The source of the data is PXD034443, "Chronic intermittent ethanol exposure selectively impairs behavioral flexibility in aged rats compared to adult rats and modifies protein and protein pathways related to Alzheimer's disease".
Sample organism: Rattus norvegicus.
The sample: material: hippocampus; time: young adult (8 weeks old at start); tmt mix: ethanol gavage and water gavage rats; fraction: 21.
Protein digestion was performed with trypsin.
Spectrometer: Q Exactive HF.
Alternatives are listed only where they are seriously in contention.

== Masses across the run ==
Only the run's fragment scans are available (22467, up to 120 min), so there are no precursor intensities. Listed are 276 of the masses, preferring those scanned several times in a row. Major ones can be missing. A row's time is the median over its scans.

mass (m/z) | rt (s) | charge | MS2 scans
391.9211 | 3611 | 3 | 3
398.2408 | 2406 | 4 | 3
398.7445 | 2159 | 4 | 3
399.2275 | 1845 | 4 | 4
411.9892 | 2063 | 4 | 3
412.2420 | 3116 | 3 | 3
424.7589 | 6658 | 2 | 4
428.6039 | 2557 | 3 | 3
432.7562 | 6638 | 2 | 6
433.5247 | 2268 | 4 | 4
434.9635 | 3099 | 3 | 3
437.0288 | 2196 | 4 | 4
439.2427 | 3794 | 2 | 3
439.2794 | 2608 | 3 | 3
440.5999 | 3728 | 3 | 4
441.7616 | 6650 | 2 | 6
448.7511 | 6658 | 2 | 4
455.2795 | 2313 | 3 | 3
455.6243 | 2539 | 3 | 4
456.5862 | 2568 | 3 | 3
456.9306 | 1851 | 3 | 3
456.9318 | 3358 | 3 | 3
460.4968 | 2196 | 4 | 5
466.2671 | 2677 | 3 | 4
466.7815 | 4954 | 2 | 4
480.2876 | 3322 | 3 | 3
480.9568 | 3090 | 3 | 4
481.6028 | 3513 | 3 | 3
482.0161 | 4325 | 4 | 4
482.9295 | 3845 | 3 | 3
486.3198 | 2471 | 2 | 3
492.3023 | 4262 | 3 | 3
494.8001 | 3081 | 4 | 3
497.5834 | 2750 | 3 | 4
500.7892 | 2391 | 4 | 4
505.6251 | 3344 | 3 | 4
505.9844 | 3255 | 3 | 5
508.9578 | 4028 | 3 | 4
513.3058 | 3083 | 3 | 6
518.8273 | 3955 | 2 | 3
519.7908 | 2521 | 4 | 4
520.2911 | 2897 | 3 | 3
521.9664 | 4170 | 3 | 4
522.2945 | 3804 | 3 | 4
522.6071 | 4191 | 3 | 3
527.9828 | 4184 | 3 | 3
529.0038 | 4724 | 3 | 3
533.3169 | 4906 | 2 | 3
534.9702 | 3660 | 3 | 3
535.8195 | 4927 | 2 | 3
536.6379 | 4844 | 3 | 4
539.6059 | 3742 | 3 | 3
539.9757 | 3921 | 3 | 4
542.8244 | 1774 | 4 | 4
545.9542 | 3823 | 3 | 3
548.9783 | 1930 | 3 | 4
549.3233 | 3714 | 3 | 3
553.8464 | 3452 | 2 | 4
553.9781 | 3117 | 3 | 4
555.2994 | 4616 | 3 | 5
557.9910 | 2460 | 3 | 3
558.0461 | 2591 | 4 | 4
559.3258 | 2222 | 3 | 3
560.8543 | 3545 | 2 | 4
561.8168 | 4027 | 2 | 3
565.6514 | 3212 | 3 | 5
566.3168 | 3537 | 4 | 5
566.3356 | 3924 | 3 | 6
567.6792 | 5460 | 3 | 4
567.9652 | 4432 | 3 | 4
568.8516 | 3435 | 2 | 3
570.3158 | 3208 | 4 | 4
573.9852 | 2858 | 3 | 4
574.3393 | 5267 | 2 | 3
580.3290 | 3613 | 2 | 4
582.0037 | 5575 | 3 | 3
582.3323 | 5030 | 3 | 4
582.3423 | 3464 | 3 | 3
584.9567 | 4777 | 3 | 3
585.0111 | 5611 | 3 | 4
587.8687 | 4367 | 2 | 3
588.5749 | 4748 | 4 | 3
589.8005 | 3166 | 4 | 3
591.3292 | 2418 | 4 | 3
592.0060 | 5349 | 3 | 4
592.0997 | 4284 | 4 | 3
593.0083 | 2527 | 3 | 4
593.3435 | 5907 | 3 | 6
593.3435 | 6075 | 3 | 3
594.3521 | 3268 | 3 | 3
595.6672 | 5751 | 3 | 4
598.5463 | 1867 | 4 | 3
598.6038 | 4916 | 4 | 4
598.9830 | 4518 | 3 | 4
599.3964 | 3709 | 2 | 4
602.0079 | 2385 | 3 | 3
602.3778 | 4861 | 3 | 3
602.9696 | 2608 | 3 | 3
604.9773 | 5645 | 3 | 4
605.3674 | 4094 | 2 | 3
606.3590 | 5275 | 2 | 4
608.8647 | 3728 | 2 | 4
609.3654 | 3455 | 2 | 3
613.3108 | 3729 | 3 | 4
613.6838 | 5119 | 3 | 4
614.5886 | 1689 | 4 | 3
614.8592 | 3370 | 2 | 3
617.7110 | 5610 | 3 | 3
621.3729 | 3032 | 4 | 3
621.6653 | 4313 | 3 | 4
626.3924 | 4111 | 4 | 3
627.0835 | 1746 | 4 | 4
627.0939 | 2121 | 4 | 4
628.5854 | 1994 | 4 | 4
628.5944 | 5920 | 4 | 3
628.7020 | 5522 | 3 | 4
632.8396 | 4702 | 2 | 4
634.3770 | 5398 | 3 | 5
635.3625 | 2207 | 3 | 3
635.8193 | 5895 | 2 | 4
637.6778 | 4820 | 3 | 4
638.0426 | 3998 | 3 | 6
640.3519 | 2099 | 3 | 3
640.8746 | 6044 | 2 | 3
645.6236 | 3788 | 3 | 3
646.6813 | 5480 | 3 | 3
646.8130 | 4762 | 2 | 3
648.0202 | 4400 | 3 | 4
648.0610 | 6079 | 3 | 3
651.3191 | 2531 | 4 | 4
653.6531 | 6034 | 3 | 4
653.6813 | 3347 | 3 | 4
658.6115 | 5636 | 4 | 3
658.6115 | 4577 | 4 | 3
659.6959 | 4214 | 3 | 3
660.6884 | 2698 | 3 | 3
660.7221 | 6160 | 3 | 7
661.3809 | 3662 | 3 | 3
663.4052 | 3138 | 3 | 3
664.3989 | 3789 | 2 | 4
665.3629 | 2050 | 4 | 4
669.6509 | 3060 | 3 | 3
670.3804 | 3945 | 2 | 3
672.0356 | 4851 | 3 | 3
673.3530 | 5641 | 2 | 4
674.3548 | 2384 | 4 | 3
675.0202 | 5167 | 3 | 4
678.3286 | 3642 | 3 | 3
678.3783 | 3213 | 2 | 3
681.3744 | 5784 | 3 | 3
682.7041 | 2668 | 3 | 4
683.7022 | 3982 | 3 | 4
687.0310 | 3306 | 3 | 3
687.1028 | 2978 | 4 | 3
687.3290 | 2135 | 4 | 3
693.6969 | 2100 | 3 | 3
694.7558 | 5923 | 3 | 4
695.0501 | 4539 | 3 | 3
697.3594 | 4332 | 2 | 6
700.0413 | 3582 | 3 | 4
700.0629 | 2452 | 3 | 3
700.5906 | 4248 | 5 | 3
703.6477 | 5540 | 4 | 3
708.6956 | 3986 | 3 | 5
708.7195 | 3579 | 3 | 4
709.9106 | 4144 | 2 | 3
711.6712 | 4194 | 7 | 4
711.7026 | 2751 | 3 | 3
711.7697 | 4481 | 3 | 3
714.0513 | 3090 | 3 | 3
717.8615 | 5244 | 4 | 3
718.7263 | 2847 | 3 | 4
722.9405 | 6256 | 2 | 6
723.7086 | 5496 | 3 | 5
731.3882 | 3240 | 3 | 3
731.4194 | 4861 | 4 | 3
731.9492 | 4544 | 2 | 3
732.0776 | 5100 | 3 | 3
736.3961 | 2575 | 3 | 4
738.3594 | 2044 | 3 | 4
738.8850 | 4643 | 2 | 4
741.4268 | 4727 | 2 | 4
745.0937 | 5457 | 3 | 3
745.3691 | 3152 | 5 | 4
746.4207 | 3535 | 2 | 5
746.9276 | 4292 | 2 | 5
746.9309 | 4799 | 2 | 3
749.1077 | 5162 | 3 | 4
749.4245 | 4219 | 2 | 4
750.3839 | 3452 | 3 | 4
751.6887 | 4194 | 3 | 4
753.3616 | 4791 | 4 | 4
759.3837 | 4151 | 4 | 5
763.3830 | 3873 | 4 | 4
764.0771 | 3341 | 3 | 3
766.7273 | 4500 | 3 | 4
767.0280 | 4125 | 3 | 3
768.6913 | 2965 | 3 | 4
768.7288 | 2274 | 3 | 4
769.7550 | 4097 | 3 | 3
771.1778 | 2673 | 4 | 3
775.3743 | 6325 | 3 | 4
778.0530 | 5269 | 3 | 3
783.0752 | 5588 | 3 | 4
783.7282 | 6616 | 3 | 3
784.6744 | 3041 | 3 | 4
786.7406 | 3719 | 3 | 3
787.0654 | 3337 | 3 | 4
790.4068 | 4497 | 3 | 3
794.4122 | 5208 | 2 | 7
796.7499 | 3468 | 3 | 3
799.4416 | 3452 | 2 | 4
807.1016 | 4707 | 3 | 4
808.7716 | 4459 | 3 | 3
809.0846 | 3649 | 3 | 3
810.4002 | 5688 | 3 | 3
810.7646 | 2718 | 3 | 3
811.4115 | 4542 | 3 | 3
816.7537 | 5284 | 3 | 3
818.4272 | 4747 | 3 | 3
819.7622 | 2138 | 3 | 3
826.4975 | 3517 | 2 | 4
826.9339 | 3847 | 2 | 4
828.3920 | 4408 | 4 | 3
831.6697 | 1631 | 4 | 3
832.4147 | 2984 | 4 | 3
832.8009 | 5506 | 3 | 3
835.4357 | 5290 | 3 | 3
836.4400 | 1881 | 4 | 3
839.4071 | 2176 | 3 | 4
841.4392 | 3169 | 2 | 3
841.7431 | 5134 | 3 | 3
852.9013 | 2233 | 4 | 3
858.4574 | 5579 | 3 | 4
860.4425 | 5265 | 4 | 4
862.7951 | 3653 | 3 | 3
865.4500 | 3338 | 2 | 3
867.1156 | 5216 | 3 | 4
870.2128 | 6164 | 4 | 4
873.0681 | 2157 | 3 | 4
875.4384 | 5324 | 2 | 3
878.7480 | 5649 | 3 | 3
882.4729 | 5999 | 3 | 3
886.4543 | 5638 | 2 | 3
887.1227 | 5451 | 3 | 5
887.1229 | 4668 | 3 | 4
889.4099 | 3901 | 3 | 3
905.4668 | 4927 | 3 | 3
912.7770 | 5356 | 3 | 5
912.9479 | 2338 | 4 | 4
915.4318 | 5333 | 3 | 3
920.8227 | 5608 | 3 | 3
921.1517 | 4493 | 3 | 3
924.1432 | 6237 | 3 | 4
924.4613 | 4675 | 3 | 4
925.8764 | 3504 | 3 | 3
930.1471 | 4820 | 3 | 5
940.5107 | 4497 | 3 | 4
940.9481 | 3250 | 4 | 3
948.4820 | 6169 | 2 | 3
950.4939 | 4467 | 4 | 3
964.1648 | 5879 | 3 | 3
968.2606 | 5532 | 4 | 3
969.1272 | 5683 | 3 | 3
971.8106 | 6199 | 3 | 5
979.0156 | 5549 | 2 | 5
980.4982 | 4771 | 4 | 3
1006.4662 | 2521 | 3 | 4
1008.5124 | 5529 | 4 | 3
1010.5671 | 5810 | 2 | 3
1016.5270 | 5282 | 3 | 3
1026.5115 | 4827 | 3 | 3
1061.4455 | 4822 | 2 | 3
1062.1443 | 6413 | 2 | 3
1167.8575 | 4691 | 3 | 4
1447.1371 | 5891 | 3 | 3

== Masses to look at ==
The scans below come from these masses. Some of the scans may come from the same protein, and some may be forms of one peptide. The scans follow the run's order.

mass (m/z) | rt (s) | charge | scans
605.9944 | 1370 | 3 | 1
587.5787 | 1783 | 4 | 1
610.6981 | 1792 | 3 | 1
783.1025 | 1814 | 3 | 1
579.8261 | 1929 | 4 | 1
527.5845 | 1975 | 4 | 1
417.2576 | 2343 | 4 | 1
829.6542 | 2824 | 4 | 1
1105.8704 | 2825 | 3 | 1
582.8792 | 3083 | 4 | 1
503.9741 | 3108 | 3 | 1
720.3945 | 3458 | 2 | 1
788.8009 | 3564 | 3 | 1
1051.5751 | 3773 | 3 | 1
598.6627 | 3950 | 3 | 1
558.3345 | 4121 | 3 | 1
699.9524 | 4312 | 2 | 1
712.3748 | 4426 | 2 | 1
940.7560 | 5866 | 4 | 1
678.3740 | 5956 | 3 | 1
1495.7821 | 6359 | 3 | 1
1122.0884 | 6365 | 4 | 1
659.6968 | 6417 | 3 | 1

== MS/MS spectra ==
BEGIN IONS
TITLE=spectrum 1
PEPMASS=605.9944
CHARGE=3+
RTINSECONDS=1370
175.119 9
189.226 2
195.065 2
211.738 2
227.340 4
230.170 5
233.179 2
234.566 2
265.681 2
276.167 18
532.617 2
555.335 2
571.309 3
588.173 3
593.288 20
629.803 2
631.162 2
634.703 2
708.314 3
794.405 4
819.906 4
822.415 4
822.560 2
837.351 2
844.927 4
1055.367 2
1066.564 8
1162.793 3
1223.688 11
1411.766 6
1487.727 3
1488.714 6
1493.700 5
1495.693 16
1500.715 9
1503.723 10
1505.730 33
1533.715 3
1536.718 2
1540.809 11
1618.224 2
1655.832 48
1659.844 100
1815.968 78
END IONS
Best candidate: [+304.2071]-GK[+304.2071]GQEDTSETR (near certain)
Source protein: Microtubule-associated protein (Map4, A0A8I5ZRQ1)
Marked peaks: 1815.968 precursor, 593.288 y5, 276.167 y2, 1540.809 b9, 1223.688 b6, 175.119 y1, 1411.766 b8, 708.314 y6, 837.351 y7

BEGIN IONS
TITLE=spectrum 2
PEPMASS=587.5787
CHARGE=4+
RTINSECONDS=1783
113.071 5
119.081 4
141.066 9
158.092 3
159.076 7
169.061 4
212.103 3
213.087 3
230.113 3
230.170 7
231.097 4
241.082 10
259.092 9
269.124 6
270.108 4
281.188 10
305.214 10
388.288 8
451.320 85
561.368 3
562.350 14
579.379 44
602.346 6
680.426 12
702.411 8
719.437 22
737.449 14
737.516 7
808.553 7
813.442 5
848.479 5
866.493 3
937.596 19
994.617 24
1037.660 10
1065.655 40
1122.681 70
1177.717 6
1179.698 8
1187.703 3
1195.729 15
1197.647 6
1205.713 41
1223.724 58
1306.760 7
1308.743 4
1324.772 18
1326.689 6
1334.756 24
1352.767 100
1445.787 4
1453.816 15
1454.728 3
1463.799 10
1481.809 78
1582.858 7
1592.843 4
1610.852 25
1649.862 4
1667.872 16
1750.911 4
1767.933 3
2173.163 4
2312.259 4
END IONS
Best candidate: [+304.2071]-K[+304.2071]AEGAGTEEEGTQK[+304.2071] (near certain)
Source protein: Brain acid soluble protein 1 (Basp1, Q05175)
Marked peaks: 1352.767 b8, 451.320 y1, 1481.809 b9, 1122.681 b6, 1223.724 b7, 579.379 y2, 1205.713 b7-H2O, 1065.655 b5, 1610.852 b10, 994.617 b4, 1334.756 b8-H2O, 719.437 y4-H2O, 937.596 b3, 1324.772 a8, 1667.872 b11, 1453.816 a9, 1195.729 a7, 737.449 y4, 562.350 y2-NH3, 680.426 y3, 241.082 internal EE-H2O, 1463.799 b9-H2O, 305.214 intact tag, 1037.660 a5, 141.066 internal GT-H2O, 259.092 internal EE, 737.516 b1, 808.553 b2, 1582.858 a10, 159.076 internal GT, 848.479 y5-H2O, 1592.843 b10-H2O, 231.097 internal TE, 1649.862 b11-H2O, 1750.911 b12-H2O, 230.113 internal TQ, 866.493 y5, 561.368 y2-H2O, 213.087 internal TE-H2O, 212.103 internal TQ-H2O

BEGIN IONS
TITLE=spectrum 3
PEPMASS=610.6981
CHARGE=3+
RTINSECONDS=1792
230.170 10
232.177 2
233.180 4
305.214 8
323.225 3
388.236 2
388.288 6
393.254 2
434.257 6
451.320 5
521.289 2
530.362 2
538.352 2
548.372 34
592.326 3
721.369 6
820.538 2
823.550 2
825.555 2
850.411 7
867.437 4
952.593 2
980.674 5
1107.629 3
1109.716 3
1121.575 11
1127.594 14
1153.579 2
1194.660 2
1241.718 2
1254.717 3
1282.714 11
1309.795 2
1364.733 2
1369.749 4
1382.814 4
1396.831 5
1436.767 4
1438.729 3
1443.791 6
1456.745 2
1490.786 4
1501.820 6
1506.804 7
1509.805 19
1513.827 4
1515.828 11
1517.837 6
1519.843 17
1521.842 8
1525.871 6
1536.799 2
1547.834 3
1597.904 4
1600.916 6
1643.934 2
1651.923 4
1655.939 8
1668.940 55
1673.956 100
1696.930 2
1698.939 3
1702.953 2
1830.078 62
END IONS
Best candidate: [+304.2071]-ESAEEK[+304.2071]PK[+304.2071] (near certain)
Source protein: Brain acid soluble protein 1 (Basp1, Q05175)
Marked peaks: 1830.078 precursor, 548.372 y2, 1282.714 b6, 305.214 intact tag, 850.411 b5, 434.257 b1, 721.369 b4, 451.320 y1, 1396.831 y7, 980.674 y3, 1254.717 a6, 1109.716 y4, 592.326 b3, 521.289 b2, 530.362 y2-H2O, 1309.795 y6

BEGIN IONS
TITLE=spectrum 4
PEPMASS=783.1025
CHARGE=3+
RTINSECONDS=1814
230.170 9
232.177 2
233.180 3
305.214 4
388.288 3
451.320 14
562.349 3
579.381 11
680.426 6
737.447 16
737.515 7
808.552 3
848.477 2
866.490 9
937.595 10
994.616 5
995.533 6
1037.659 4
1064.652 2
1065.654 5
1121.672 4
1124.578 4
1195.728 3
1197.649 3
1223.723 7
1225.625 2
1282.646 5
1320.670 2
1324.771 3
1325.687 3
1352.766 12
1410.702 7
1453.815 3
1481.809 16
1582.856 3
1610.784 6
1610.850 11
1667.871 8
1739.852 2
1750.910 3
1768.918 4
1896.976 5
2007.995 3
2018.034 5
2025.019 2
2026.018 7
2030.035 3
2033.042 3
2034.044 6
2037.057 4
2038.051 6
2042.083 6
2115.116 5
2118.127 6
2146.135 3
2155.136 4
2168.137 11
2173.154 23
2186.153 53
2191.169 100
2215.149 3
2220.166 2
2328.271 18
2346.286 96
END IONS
The same neutral mass as scan 2, in a different charge state. Shared peaks include scan 2's b9, b10, b11, y1, y2, y3, y4 and y5.
Best candidate: [+304.2071]-K[+304.2071]AEGAGTEEEGTQK[+304.2071] (near certain)
Source protein: Brain acid soluble protein 1 (Basp1, Q05175)
Marked peaks: 1481.809 b9, 737.447 y4, 451.320 y1, 1352.766 b8, 1610.850 b10, 579.381 y2, 937.595 b3, 866.490 y5, 1667.871 b11, 737.515 b1, 1223.723 b7, 1410.702 y11, 995.533 y6, 680.426 y3, 1610.784 y13, 1896.976 b13, 994.616 b4, 1065.654 b5, 1282.646 y9, 305.214 intact tag, 1037.659 a5, 1124.578 y7, 1768.918 b12, 1453.815 a9, 808.552 b2, 1750.910 b12-H2O, 1195.728 a7, 1324.771 a8, 1582.856 a10, 562.349 y2-NH3, 848.477 y5-H2O, 1225.625 y8

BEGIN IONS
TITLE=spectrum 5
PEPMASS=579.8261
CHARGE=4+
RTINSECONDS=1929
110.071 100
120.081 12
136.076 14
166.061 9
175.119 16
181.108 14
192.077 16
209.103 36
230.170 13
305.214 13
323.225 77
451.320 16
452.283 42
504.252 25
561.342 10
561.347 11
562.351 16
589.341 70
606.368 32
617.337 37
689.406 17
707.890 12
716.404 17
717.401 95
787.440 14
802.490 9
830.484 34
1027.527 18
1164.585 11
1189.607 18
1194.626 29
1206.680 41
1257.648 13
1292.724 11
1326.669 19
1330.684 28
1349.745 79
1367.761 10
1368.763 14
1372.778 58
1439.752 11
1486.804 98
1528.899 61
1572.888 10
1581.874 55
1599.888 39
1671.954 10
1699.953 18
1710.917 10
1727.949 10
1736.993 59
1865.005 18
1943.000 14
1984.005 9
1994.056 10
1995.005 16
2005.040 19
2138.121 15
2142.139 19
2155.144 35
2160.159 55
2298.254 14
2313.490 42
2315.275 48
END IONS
Best candidate: no reliable match

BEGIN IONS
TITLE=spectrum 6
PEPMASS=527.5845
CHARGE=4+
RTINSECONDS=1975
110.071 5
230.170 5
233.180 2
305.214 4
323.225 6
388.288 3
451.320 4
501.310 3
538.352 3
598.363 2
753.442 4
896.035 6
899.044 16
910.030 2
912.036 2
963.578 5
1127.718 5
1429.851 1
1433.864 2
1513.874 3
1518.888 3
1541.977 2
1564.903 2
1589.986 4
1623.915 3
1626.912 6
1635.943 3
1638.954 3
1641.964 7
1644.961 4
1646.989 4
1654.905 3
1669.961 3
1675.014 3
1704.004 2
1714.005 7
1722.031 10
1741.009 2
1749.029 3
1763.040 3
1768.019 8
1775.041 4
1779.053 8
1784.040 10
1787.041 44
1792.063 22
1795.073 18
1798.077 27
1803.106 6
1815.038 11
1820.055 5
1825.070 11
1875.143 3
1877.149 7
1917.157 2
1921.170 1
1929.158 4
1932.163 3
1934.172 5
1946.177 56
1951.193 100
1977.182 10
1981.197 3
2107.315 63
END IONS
Best candidate: [+304.2071]-GRPPK[+304.2071]PLGGTSK[+304.2071] (very likely)
Source protein: Sister chromatid cohesion protein PDS5 homolog B (Pds5b, Q6TRW4)
Marked peaks: 2107.315 precursor, 963.578 y7, 1127.718 b5-NH3, 753.442 y5, 305.214 intact tag, 1589.986 y10, 451.320 y1, 501.310 b2-NH3, 538.352 y2, 598.363 b3-NH3

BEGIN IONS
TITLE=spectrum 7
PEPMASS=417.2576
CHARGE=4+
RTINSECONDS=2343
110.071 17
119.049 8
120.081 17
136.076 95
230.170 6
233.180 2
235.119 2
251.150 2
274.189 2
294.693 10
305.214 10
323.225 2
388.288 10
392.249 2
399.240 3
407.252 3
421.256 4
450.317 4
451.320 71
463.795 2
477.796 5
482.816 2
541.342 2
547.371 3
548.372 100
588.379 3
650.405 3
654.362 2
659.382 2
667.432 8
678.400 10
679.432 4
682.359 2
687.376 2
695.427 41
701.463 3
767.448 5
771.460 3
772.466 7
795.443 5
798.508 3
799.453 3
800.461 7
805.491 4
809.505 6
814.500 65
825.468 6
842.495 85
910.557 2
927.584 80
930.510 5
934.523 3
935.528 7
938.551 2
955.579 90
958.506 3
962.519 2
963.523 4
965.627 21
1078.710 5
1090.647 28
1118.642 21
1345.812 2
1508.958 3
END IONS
Best candidate: [+304.2071]-RPHFLYPK[+304.2071] (near certain)
Source protein: Clusterin (Clu, P05371)
Marked peaks: 548.372 y2, 136.076 imm(Y), 955.579 b5, 842.495 b4, 927.584 a5, 451.320 y1, 814.500 a4, 695.427 b3, 1090.647 a6, 1118.642 b6, 120.081 imm(F), 110.071 imm(H), 305.214 intact tag, 678.400 b3-NH3, 667.432 a3, 825.468 b4-NH3, 938.551 b5-NH3, 541.342 b2-NH3, 235.119 internal PH

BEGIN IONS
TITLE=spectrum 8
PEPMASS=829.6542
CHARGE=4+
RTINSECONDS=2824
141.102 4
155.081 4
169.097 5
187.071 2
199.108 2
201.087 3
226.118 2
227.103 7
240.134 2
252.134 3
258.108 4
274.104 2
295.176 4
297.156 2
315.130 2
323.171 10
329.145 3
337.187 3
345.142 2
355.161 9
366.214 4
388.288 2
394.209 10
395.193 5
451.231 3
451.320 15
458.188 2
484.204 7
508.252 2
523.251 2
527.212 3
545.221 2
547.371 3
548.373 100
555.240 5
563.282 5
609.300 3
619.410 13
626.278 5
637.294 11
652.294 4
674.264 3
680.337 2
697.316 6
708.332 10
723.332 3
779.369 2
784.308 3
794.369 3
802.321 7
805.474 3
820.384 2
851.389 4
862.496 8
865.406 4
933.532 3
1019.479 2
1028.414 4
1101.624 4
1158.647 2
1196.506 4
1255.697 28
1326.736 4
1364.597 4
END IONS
Best candidate: SEGAAEEQPEPAPAPEQEAAAPGPAAGGEAPK[+304.2071] (near certain)
Source protein: Brain acid soluble protein 1 (Basp1, Q05175)
Marked peaks: 548.373 y2, 1255.697 y11, 451.320 y1, 619.410 y3, 323.171 internal APGP, 394.209 internal PGPAA, 355.161 internal EQP, 862.496 y6, 802.321 b8, 484.204 internal EEQP, 227.103 internal PE, 169.097 internal PA, 563.282 internal PEPAPA, 395.193 internal PEPA, 626.278 internal PEQEAA, 555.240 internal PEQEA, 1101.624 y9, 155.081 internal PG, 141.102 internal PA-CO, 258.108 internal EQ, 1364.597 b14, 366.214 y4-NH3 2+, 1196.506 b12, 1326.736 y12, 1028.414 b10, 652.294 internal PAPEQE, 805.474 y5, 451.231 internal PGPAAG, 201.087 internal AE, 784.308 b8-H2O, 252.134 internal PGP, 674.264 b7, 527.212 b6-H2O, 933.532 y7, 337.187 internal PAPA, 329.145 internal QEA, 545.221 b6, 226.118 internal QP, 458.188 internal AEEQ, 240.134 internal APA, 523.251 internal PAPEQ, 274.104 b3, 297.156 internal AAPG, 199.108 internal PE-CO, 315.130 internal AGGE, 187.071 internal EG, 345.142 b4, 1158.647 y10

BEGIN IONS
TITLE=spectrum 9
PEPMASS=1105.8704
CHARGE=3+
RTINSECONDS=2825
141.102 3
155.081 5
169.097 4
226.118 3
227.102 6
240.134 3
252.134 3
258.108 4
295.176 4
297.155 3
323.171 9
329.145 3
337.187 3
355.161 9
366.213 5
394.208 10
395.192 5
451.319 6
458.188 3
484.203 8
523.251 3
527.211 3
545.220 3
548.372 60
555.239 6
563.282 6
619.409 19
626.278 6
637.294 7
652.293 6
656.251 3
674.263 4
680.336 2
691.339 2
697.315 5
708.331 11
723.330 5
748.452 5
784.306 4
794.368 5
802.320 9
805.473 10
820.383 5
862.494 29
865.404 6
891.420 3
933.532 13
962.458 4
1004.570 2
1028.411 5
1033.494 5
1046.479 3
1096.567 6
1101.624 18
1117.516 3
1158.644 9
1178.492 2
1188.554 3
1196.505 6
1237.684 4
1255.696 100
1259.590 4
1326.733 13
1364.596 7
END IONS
The same neutral mass as scan 8, in a different charge state and at about the same time. Recurring here: that scan's y3, y5, y6, y7, y9, y10, y11 and y12.
Best candidate: SEGAAEEQPEPAPAPEQEAAAPGPAAGGEAPK[+304.2071] (near certain)
Source protein: Brain acid soluble protein 1 (Basp1, Q05175)
Marked peaks: 1255.696 y11, 548.372 y2, 862.494 y6, 619.409 y3, 1101.624 y9, 1326.733 y12, 933.532 y7, 805.473 y5, 394.208 internal PGPAA, 802.320 b8, 355.161 internal EQP, 323.171 internal APGP, 1158.644 y10, 484.203 internal EEQP, 1364.596 b14, 563.282 internal PEPAPA, 1196.505 b12, 555.239 internal PEQEA, 451.319 y1, 652.293 internal PAPEQE, 227.102 internal PE, 626.278 internal PEQEAA, 366.213 y4-NH3 2+, 395.192 internal PEPA, 155.081 internal PG, 748.452 y4, 1028.411 b10, 169.097 internal PA, 784.306 b8-H2O, 258.108 internal EQ, 674.263 b7, 1237.684 y11-H2O, 527.211 b6-H2O, 252.134 internal PGP, 141.102 internal PA-CO, 329.145 internal QEA, 523.251 internal PAPEQ, 337.187 internal PAPA, 458.188 internal AEEQ, 240.134 internal APA, 656.251 b7-H2O, 226.118 internal QP, 545.220 b6, 297.155 internal AAPG, 1178.492 b12-H2O, 1004.570 y8

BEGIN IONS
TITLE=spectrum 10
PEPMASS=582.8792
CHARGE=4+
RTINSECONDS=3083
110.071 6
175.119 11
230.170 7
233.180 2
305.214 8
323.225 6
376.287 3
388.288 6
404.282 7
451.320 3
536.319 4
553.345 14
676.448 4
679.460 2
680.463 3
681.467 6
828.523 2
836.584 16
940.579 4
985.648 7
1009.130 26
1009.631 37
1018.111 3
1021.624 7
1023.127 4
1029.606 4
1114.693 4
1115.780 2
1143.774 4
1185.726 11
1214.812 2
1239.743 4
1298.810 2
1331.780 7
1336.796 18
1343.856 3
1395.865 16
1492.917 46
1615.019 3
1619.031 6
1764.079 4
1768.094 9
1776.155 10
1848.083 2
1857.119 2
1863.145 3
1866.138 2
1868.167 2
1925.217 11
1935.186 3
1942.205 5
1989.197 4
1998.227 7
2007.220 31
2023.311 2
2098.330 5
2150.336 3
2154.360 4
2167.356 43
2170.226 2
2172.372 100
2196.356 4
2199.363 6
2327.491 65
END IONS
Best candidate: [+304.2071]-VK[+304.2071]PPIAEK[+304.2071]PPLAR (near certain)
Source protein: NHS-like 2 (Nhsl2, A0ABK0LAX7)
Marked peaks: 1492.917 y11, 1395.865 y10, 836.584 b2, 553.345 y5, 1185.726 y8, 175.119 y1, 1925.217 y12, 1776.155 b8, 305.214 intact tag, 404.282 b1, 985.648 y6, 1143.774 b5, 1114.693 y7, 940.579 internal PPIAEK[+304.2071], 536.319 y5-NH3, 1343.856 b7, 376.287 a1, 1298.810 y9, 1214.812 b6, 1115.780 a5

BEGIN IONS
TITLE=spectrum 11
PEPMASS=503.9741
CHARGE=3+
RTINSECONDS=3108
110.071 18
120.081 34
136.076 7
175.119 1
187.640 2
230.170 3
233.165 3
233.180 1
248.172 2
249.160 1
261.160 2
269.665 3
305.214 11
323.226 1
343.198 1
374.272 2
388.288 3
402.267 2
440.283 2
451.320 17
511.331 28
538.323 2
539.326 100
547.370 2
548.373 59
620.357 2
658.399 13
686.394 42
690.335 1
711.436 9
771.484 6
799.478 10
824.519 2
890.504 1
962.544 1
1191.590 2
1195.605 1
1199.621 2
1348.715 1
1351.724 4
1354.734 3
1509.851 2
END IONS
Compared with scan 7, the neutral mass is about 156.10 Da lighter. Shared peaks include scan 7's y1 and y2. Moved by the same mass: scan 7's b3 to 539.326 (b2 here), b4 to 686.394 (b3 here), b5 to 799.478 (b4 here), b6 to 962.544 (b5 here).
Best candidate: [+304.2071]-PHFLYPK[+304.2071] (near certain)
Source protein: Clusterin (Clu, P05371)
Marked peaks: 539.326 b2, 548.373 y2, 686.394 b3, 120.081 imm(F), 511.331 a2, 110.071 imm(H), 451.320 y1, 658.399 a3, 305.214 intact tag, 799.478 b4, 711.436 y3, 136.076 imm(Y), 771.484 a4, 402.267 b1, 374.272 a1, 824.519 y4, 261.160 b2-H2O 2+, 962.544 b5

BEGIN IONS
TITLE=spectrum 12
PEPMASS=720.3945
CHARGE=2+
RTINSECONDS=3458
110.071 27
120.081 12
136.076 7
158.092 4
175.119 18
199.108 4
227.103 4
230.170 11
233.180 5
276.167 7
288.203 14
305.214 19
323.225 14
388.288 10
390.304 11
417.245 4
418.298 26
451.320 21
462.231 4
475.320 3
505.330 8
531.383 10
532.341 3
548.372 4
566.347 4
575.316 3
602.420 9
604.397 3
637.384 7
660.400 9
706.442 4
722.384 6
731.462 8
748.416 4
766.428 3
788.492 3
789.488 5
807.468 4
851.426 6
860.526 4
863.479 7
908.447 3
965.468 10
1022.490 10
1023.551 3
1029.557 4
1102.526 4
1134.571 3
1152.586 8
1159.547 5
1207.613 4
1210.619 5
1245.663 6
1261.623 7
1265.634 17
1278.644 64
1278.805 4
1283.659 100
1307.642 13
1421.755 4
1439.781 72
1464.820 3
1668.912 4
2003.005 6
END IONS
Best candidate: [+304.2071]-INQFSEEIR (near certain)
Source protein: Intraflagellar transport 74 homolog (Chlamydomonas) (Ift74, F7FIM8)
Marked peaks: 1439.781 precursor, 418.298 b1, 305.214 intact tag, 175.119 y1, 288.203 y2, 120.081 imm(F), 390.304 a1, 1022.490 y8, 660.400 b3, 1152.586 b7, 417.245 y3, 807.468 b4, 158.092 y1-NH3, 1023.551 b6, 908.447 y7, 1134.571 b7-H2O, 532.341 b2

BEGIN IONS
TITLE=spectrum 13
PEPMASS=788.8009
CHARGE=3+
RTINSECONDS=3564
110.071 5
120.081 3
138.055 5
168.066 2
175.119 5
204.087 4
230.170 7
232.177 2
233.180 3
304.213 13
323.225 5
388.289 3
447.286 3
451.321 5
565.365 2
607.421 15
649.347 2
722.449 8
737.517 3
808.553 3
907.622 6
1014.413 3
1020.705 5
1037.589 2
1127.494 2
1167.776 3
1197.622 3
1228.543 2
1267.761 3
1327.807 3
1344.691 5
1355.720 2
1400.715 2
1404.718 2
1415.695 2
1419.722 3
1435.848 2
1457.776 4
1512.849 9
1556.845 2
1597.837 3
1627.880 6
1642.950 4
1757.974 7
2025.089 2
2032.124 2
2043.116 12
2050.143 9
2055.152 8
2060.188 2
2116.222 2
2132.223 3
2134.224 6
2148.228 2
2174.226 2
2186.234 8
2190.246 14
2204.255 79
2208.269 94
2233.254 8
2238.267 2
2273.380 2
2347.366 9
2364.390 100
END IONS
Best candidate: [+304.2071]-K[+304.2071]AVLFC[+57.0215]LSDDK[+304.2071]R (near certain)
Source protein: Cofilin 2, muscle (Predicted), isoform CRA_b (Cfl2, A6HBL2)
Marked peaks: 2364.390 precursor, 607.421 y2, 304.213 y2 2+, 722.449 y3, 1757.974 b10, 907.622 b3, 1627.880 y11, 1344.691 y8, 175.119 y1, 1020.705 b4, 1457.776 y9, 1642.950 b9, 737.517 b1, 808.553 b2, 1197.622 y7, 1327.807 b6, 120.081 imm(F), 1167.776 b5, 1037.589 y6, 1556.845 y10

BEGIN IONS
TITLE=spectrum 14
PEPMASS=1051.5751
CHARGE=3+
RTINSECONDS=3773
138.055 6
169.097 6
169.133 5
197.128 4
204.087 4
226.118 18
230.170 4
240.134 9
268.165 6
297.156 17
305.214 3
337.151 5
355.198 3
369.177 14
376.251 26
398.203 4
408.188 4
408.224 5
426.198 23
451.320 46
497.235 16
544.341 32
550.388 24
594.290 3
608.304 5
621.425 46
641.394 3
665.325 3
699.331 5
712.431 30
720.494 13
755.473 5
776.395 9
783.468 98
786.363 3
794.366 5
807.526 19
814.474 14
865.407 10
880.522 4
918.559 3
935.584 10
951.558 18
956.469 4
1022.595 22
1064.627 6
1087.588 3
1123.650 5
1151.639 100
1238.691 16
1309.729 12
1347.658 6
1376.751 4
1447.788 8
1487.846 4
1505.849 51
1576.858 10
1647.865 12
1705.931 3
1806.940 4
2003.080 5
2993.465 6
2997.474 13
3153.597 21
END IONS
Best candidate: [+304.2071]-APAPAAPAAEPQAEAPVASSEQSVAVK[+304.2071] (near certain)
Source protein: Brain acid soluble protein 1 (Basp1, Q05175)
Marked peaks: 1151.639 b10, 783.468 b6, 1505.849 y12, 451.320 y1, 621.425 y3, 544.341 b3, 712.431 b5, 376.251 b1, 550.388 y2, 426.198 internal AEPQ, 1022.595 b9, 807.526 y5, 226.118 internal PQ, 951.558 b8, 297.156 internal PQA, 1238.691 y9, 497.235 internal PQAEA, 369.177 internal PAAE, 720.494 y4, 1309.729 y10, 1647.865 b15, 1576.858 precursor 2+, 935.584 y6, 240.134 internal APA, 1447.788 b13, 1064.627 y7, 169.097 internal PA, 268.165 internal APV, 169.133 internal PV-CO, 755.473 a6, 1123.650 a10, 408.224 internal PAPAA, 1487.846 y12-H2O, 880.522 b7, 1376.751 b12, 197.128 internal PV, 594.290 internal PAAEPQ, 305.214 intact tag, 355.198 internal PVAS, 918.559 y6-NH3, 641.394 b4, 1705.931 y14

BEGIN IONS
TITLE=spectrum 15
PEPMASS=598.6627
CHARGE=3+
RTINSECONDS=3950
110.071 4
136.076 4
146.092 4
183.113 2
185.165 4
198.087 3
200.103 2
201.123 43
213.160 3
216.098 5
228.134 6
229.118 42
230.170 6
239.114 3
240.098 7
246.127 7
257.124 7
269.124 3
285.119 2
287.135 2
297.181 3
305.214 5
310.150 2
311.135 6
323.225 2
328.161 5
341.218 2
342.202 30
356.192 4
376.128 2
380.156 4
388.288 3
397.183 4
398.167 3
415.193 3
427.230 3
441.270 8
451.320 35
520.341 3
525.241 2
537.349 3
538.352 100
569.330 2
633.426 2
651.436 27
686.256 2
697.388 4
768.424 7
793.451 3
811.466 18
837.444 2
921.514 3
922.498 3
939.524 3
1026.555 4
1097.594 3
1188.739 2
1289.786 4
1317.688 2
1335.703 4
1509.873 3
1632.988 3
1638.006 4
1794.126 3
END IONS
Best candidate: DLLVQQASQC[+57.0215]LSK[+304.2071] (near certain)
Source protein: Heterogeneous nuclear ribonucleoprotein U-like protein 2 (Hnrnpul2, A6HZV0)
Marked peaks: 538.352 y2, 201.123 a2, 229.118 b2, 451.320 y1, 342.202 b3, 651.436 y3, 811.466 y4, 441.270 b4, 768.424 b7, 257.124 internal QQ, 228.134 internal VQ, 305.214 intact tag, 216.098 internal SQ, 328.161 internal QQA, 1026.555 y6, 356.192 internal VQQ, 185.165 internal LV-CO, 697.388 b6, 1335.703 y9-H2O, 415.193 internal QQAS, 1097.594 y7, 198.087 internal SQ-H2O, 921.514 y5-H2O, 922.498 y5-NH3, 793.451 y4-H2O, 213.160 internal LV, 520.341 y2-H2O, 269.124 internal QAS-H2O, 939.524 y5, 427.230 internal VQQA, 287.135 internal QAS, 376.128 internal SQC[+57.0215], 200.103 internal QA, 837.444 b8-H2O, 633.426 y3-H2O, 569.330 b5, 341.218 internal LVQ

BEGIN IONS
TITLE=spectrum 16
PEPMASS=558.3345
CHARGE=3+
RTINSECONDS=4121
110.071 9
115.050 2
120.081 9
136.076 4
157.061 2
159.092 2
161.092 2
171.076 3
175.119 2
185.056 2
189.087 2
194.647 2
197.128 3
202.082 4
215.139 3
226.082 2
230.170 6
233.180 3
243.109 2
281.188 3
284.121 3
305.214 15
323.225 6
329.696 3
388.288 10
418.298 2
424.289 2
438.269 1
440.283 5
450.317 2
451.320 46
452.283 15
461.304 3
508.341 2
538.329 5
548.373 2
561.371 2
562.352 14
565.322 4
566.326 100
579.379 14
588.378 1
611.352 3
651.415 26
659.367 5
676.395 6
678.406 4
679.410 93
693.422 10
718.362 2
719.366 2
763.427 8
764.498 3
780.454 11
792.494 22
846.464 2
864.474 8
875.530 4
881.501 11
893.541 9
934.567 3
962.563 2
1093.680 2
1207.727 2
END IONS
Best candidate: [+304.2071]-FNILTSNQK[+304.2071] (near certain)
Source protein: Signal transducer and activator of transcription (Stat2, Q5XI26)
Marked peaks: 566.326 b2, 679.410 b3, 451.320 y1, 651.415 a3, 792.494 b4, 452.283 b1, 305.214 intact tag, 579.379 y2, 562.352 y2-NH3, 780.454 y4, 881.501 y5, 693.422 y3, 893.541 b5, 120.081 imm(F), 864.474 y5-NH3, 763.427 y4-NH3, 676.395 y3-NH3, 538.329 a2, 202.082 internal SN, 875.530 b5-H2O, 764.498 a4, 171.076 internal TS-H2O, 215.139 internal LT, 197.128 internal LT-H2O, 424.289 a1, 561.371 y2-H2O, 189.087 internal TS, 962.563 b6-H2O, 161.092 internal TS-CO, 243.109 internal NQ

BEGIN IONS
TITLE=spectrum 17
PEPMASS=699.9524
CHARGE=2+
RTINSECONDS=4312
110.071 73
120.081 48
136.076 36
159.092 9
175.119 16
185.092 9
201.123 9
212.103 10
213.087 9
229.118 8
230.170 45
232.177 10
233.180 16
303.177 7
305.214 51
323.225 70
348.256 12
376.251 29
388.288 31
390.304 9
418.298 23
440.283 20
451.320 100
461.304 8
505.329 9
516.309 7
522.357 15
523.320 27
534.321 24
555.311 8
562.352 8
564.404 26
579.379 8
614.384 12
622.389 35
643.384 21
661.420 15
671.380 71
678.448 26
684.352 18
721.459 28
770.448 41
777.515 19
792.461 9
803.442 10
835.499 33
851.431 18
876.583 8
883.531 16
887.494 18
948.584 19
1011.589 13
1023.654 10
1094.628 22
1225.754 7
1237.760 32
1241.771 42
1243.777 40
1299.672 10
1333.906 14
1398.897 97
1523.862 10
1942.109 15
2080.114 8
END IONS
Best candidate: [+304.2071]-AFVVNIK[+304.2071] (near certain)
Source protein: Synaptotagmin-4 (Syt4, P50232)
Marked peaks: 451.320 y1, 1398.897 precursor, 305.214 intact tag, 120.081 imm(F), 622.389 b3, 835.499 b5, 376.251 b1, 721.459 b4, 523.320 b2, 678.448 y3, 564.404 y2, 777.515 y4, 948.584 b6, 661.420 y3-NH3, 348.256 a1, 1023.654 y6, 876.583 y5

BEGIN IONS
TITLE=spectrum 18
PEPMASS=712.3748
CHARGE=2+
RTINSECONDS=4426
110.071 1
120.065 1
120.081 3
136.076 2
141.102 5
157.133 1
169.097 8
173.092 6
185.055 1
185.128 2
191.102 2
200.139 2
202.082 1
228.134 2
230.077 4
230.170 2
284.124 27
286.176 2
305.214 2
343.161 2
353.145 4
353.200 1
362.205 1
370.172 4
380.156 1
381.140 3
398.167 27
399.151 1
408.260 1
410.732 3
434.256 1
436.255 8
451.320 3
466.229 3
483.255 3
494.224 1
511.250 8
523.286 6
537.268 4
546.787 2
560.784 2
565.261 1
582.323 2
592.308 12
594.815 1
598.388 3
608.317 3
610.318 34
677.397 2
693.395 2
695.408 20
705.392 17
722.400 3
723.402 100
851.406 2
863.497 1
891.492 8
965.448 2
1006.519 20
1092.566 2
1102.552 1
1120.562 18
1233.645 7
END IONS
Best candidate: [+304.2071]-MSSLPADNLAT (near certain)
Source protein: Isoform PACAP-R of Pituitary adenylate cyclase-activating polypeptide type I receptor (Adcyap1r1, P32215-5) (or a close relative)
Marked peaks: 723.402 b4, 610.318 b3, 284.124 internal PAD, 398.167 internal PADN, 1006.519 b7, 695.408 a4, 1120.562 b8, 705.392 b4-H2O, 592.308 b3-H2O, 511.250 internal PADNL, 891.492 b6, 436.255 b1, 169.097 internal PA, 1233.645 b9, 173.092 y2-H2O, 523.286 b2, 141.102 internal PA-CO, 230.077 internal DN, 582.323 a3, 305.214 intact tag, 200.139 internal NL-CO, 343.161 internal DNL, 1092.566 a8, 286.176 y3-H2O, 228.134 internal NL, 185.128 internal LA, 191.102 y2, 120.065 y1, 408.260 a1, 863.497 a6, 157.133 internal LA-CO, 202.082 internal DN-CO, 1102.552 b8-H2O

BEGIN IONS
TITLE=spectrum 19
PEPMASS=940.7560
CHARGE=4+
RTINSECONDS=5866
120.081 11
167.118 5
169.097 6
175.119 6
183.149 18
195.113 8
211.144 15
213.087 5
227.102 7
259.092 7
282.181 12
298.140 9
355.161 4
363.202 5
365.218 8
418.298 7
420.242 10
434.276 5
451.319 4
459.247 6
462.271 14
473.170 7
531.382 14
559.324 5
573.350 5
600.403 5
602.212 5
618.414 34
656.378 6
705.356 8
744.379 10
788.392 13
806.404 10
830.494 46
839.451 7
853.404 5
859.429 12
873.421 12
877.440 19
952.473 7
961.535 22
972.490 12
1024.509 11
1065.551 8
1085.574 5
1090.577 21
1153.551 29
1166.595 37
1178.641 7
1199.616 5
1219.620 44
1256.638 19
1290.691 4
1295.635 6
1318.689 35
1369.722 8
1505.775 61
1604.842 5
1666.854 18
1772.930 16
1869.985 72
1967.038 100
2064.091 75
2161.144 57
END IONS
Best candidate: [+304.2071]-LLSPDMEEVPIAPPPPPAVPLEPTEHEWLVR (near certain)
Source protein: Sosondowah ankyrin repeat domain family member A (ENSRNOG00000065856, A0A8I6A207)
Marked peaks: 1967.038 y17, 2064.091 y18, 1869.985 y16, 1505.775 y12, 2161.144 y19, 830.494 b5, 1219.620 b8, 1166.595 y9, 1318.689 b9, 618.414 b3, 961.535 b6, 1090.577 b7, 183.149 internal PI-CO, 1772.930 y15, 211.144 internal PI, 531.382 b2, 462.271 internal PPPAV, 282.181 internal PIA, 744.379 y12-H2O 2+, 195.113 internal PP, 365.218 internal PPAV, 227.102 internal EP, 418.298 b1, 473.170 internal PDME, 259.092 internal EE, 839.451 y6, 1295.635 y10, 175.119 y1, 169.097 internal AP, 167.118 internal PP-CO, 213.087 internal PD, 1604.842 y13, 602.212 internal PDMEE, 559.324 internal PPPPAV, 573.350 y4, 600.403 b3-H2O, 363.202 internal APPP, 1290.691 a9

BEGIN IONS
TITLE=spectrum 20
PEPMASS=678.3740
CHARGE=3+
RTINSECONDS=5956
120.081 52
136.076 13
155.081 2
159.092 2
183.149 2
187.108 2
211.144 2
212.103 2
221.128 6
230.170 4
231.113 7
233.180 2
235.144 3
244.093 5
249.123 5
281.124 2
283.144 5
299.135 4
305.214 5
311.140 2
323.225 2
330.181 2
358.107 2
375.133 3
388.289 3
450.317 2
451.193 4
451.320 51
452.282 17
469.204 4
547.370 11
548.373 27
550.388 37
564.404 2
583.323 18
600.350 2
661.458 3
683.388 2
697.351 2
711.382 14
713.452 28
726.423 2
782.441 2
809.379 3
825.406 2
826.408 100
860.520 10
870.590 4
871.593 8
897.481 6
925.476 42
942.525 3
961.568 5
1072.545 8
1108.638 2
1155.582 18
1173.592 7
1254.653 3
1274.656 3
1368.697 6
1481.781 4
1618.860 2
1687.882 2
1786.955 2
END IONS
Best candidate: [+304.2071]-FMQDVFTFYVK[+304.2071] (near certain)
Source protein: Protocadherin 7 (Pcdh7, A0A8I6AB03)
Marked peaks: 826.408 b4, 120.081 imm(F), 451.320 y1, 925.476 b5, 550.388 y2, 713.452 y3, 1155.582 b7-H2O, 583.323 b2, 452.282 b1, 711.382 b3, 136.076 imm(Y), 860.520 y4, 1072.545 b6, 231.113 internal FT-H2O, 1173.592 b7, 221.128 internal FT-CO, 897.481 a5, 244.093 internal QD, 249.123 internal FT, 961.568 y5, 305.214 intact tag, 283.144 internal FY-CO, 809.379 b4-NH3, 375.133 internal MQD, 311.140 internal FY, 1108.638 y6, 683.388 a3

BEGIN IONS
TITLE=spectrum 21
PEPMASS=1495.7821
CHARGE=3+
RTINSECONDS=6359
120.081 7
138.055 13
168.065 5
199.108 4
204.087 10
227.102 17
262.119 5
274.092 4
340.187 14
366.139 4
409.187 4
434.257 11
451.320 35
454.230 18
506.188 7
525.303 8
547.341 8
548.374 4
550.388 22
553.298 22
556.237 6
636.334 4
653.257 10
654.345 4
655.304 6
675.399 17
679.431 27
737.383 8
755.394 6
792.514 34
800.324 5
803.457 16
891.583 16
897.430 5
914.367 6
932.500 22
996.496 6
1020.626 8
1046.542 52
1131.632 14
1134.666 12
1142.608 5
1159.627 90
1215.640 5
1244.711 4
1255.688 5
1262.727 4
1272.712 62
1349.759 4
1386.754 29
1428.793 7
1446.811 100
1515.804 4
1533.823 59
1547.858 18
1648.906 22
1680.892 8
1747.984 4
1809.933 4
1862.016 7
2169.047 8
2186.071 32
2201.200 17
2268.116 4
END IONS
Best candidate: [+304.2071]-ELQQENIINFFEDNFVPEINVTTPSQNEVLEVK[+304.2071] (near certain)
Source protein: Amphiphysin (Amph, O08838)
Marked peaks: 1446.811 y10, 1159.627 b7, 1272.712 b8, 1533.823 b10, 1046.542 b6, 451.320 y1, 792.514 y4, 2186.071 b15, 1386.754 b9, 679.431 y3, 550.388 y2, 932.500 b5, 1648.906 y12, 553.298 internal PEINV, 454.230 internal PEIN, 1547.858 y11, 227.102 internal PE, 2201.200 y17, 675.399 b3, 891.583 y5, 803.457 b4, 340.187 internal PEI, 1131.632 a7, 1134.666 y7, 434.257 b1, 2169.047 b15-NH3, 1020.626 y6, 1680.892 b11, 547.341 b2, 1428.793 y10-H2O, 1862.016 y14, 120.081 imm(F), 506.188 internal FEDN, 556.237 internal PSQNE, 655.304 internal PSQNEV, 1142.608 b7-NH3, 1255.688 b8-NH3, 262.119 internal NF, 199.108 internal TP, 409.187 internal NFF, 1349.759 y9, 1515.804 b10-H2O, 1809.933 b12, 1747.984 y13, 654.345 internal PEINVT, 1262.727 y8, 2268.116 b16-NH3, 1244.711 y8-H2O

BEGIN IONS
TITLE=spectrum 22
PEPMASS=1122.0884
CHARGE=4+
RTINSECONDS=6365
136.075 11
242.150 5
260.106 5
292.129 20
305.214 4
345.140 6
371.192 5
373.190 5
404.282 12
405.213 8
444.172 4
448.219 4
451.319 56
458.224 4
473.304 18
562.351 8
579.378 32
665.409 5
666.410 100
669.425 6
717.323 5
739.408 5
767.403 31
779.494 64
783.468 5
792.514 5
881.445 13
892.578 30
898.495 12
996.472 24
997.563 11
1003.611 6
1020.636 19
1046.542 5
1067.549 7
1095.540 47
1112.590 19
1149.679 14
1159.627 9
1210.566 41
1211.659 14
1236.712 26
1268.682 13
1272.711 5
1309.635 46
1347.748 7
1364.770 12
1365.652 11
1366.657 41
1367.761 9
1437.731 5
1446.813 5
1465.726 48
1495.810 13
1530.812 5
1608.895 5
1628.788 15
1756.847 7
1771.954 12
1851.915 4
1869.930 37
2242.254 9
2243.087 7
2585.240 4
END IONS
The same neutral mass as scan 21, at another charge and at about the same time. Shared peaks include scan 21's b6, b7, b8, y1, y4 and y10.
Best candidate: [+304.2071]-ELQQENIINFFEDNFVPEINVTTPSQNEVLEVK[+304.2071] (toss-up)
Source protein: Amphiphysin (Amph, O08838), if the peptide is right
Marked peaks: 451.319 y1, 1159.627 b7, 1272.711 b8, 1046.542 b6, 792.514 y4, 1446.813 y10, 305.214 intact tag

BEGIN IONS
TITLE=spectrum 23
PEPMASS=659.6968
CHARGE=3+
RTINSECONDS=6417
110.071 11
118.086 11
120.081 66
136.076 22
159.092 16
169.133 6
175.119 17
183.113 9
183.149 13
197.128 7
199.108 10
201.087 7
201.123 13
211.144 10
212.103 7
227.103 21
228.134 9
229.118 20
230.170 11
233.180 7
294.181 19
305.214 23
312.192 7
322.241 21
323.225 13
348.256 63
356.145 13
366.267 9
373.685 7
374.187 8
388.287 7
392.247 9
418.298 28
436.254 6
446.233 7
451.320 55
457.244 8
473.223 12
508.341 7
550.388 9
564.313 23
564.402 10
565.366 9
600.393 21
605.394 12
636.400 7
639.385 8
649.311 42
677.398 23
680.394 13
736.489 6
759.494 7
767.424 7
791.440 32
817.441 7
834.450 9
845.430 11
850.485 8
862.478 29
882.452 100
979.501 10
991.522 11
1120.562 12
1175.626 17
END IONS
Best candidate: [+304.2071]-LFDSDPITVVLPEEV (near certain)
Source protein: Clusterin (Clu, P05371)
Marked peaks: 882.452 b5, 120.081 imm(F), 418.298 b1, 305.214 intact tag, 229.118 y2-H2O, 294.181 internal PIT-H2O, 1175.626 b8-H2O, 356.145 internal PEE, 680.394 b3, 473.223 y4, 118.086 y1, 979.501 b6, 565.366 b2, 312.192 internal PIT, 767.424 b4

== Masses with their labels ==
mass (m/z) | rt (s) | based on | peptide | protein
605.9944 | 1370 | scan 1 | [+304.2071]-GK[+304.2071]GQEDTSETR | Map4
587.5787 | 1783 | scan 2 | [+304.2071]-K[+304.2071]AEGAGTEEEGTQK[+304.2071] | Basp1
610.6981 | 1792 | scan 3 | [+304.2071]-ESAEEK[+304.2071]PK[+304.2071] | Basp1
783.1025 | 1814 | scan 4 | [+304.2071]-K[+304.2071]AEGAGTEEEGTQK[+304.2071] | Basp1
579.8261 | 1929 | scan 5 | unassigned | -
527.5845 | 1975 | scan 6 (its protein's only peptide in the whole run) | [+304.2071]-GRPPK[+304.2071]PLGGTSK[+304.2071] | Pds5b (rests on one peptide)
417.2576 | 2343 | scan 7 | [+304.2071]-RPHFLYPK[+304.2071] | Clu
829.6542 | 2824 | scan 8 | SEGAAEEQPEPAPAPEQEAAAPGPAAGGEAPK[+304.2071] | Basp1
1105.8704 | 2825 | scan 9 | SEGAAEEQPEPAPAPEQEAAAPGPAAGGEAPK[+304.2071] | Basp1
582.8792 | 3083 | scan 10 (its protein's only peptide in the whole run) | [+304.2071]-VK[+304.2071]PPIAEK[+304.2071]PPLAR | Nhsl2 (rests on one peptide)
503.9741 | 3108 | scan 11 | [+304.2071]-PHFLYPK[+304.2071] | Clu
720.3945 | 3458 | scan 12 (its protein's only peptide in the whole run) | [+304.2071]-INQFSEEIR | Ift74 (rests on one peptide)
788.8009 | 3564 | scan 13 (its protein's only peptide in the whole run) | [+304.2071]-K[+304.2071]AVLFC[+57.0215]LSDDK[+304.2071]R | Cfl2 (rests on one peptide)
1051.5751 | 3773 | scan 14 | [+304.2071]-APAPAAPAAEPQAEAPVASSEQSVAVK[+304.2071] | Basp1
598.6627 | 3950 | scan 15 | DLLVQQASQC[+57.0215]LSK[+304.2071] | Hnrnpul2
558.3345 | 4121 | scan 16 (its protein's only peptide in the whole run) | [+304.2071]-FNILTSNQK[+304.2071] | Stat2 (rests on one peptide)
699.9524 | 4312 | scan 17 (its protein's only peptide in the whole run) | [+304.2071]-AFVVNIK[+304.2071] | Syt4 (rests on one peptide)
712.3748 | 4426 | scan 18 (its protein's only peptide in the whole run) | [+304.2071]-MSSLPADNLAT | Adcyap1r1 (or a close relative) (rests on one peptide)
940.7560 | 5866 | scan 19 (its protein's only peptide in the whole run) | [+304.2071]-LLSPDMEEVPIAPPPPPAVPLEPTEHEWLVR | Sosondowah ankyrin repeat domain family member A (A0A8I6A207) (rests on one peptide)
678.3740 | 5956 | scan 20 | [+304.2071]-FMQDVFTFYVK[+304.2071] | Pcdh7
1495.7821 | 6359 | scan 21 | [+304.2071]-ELQQENIINFFEDNFVPEINVTTPSQNEVLEVK[+304.2071] | Amph
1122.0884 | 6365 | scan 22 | [+304.2071]-ELQQENIINFFEDNFVPEINVTTPSQNEVLEVK[+304.2071] (uncertain) | Amph, if the peptide is right
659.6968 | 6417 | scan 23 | [+304.2071]-LFDSDPITVVLPEEV | Clu

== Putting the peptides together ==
- Scans 2, 3, 4, 8, 9 and 14: 4 peptides of Brain acid soluble protein 1 (Basp1, Q05175). These scans cover residues 25-38, 53-60, 91-122 and 193-219 of its 220 residues.
- Scans 7, 11 and 23: 3 peptides of Clusterin (Clu, P05371). These scans cover residues 214-221 and 407-421 of its 447 residues.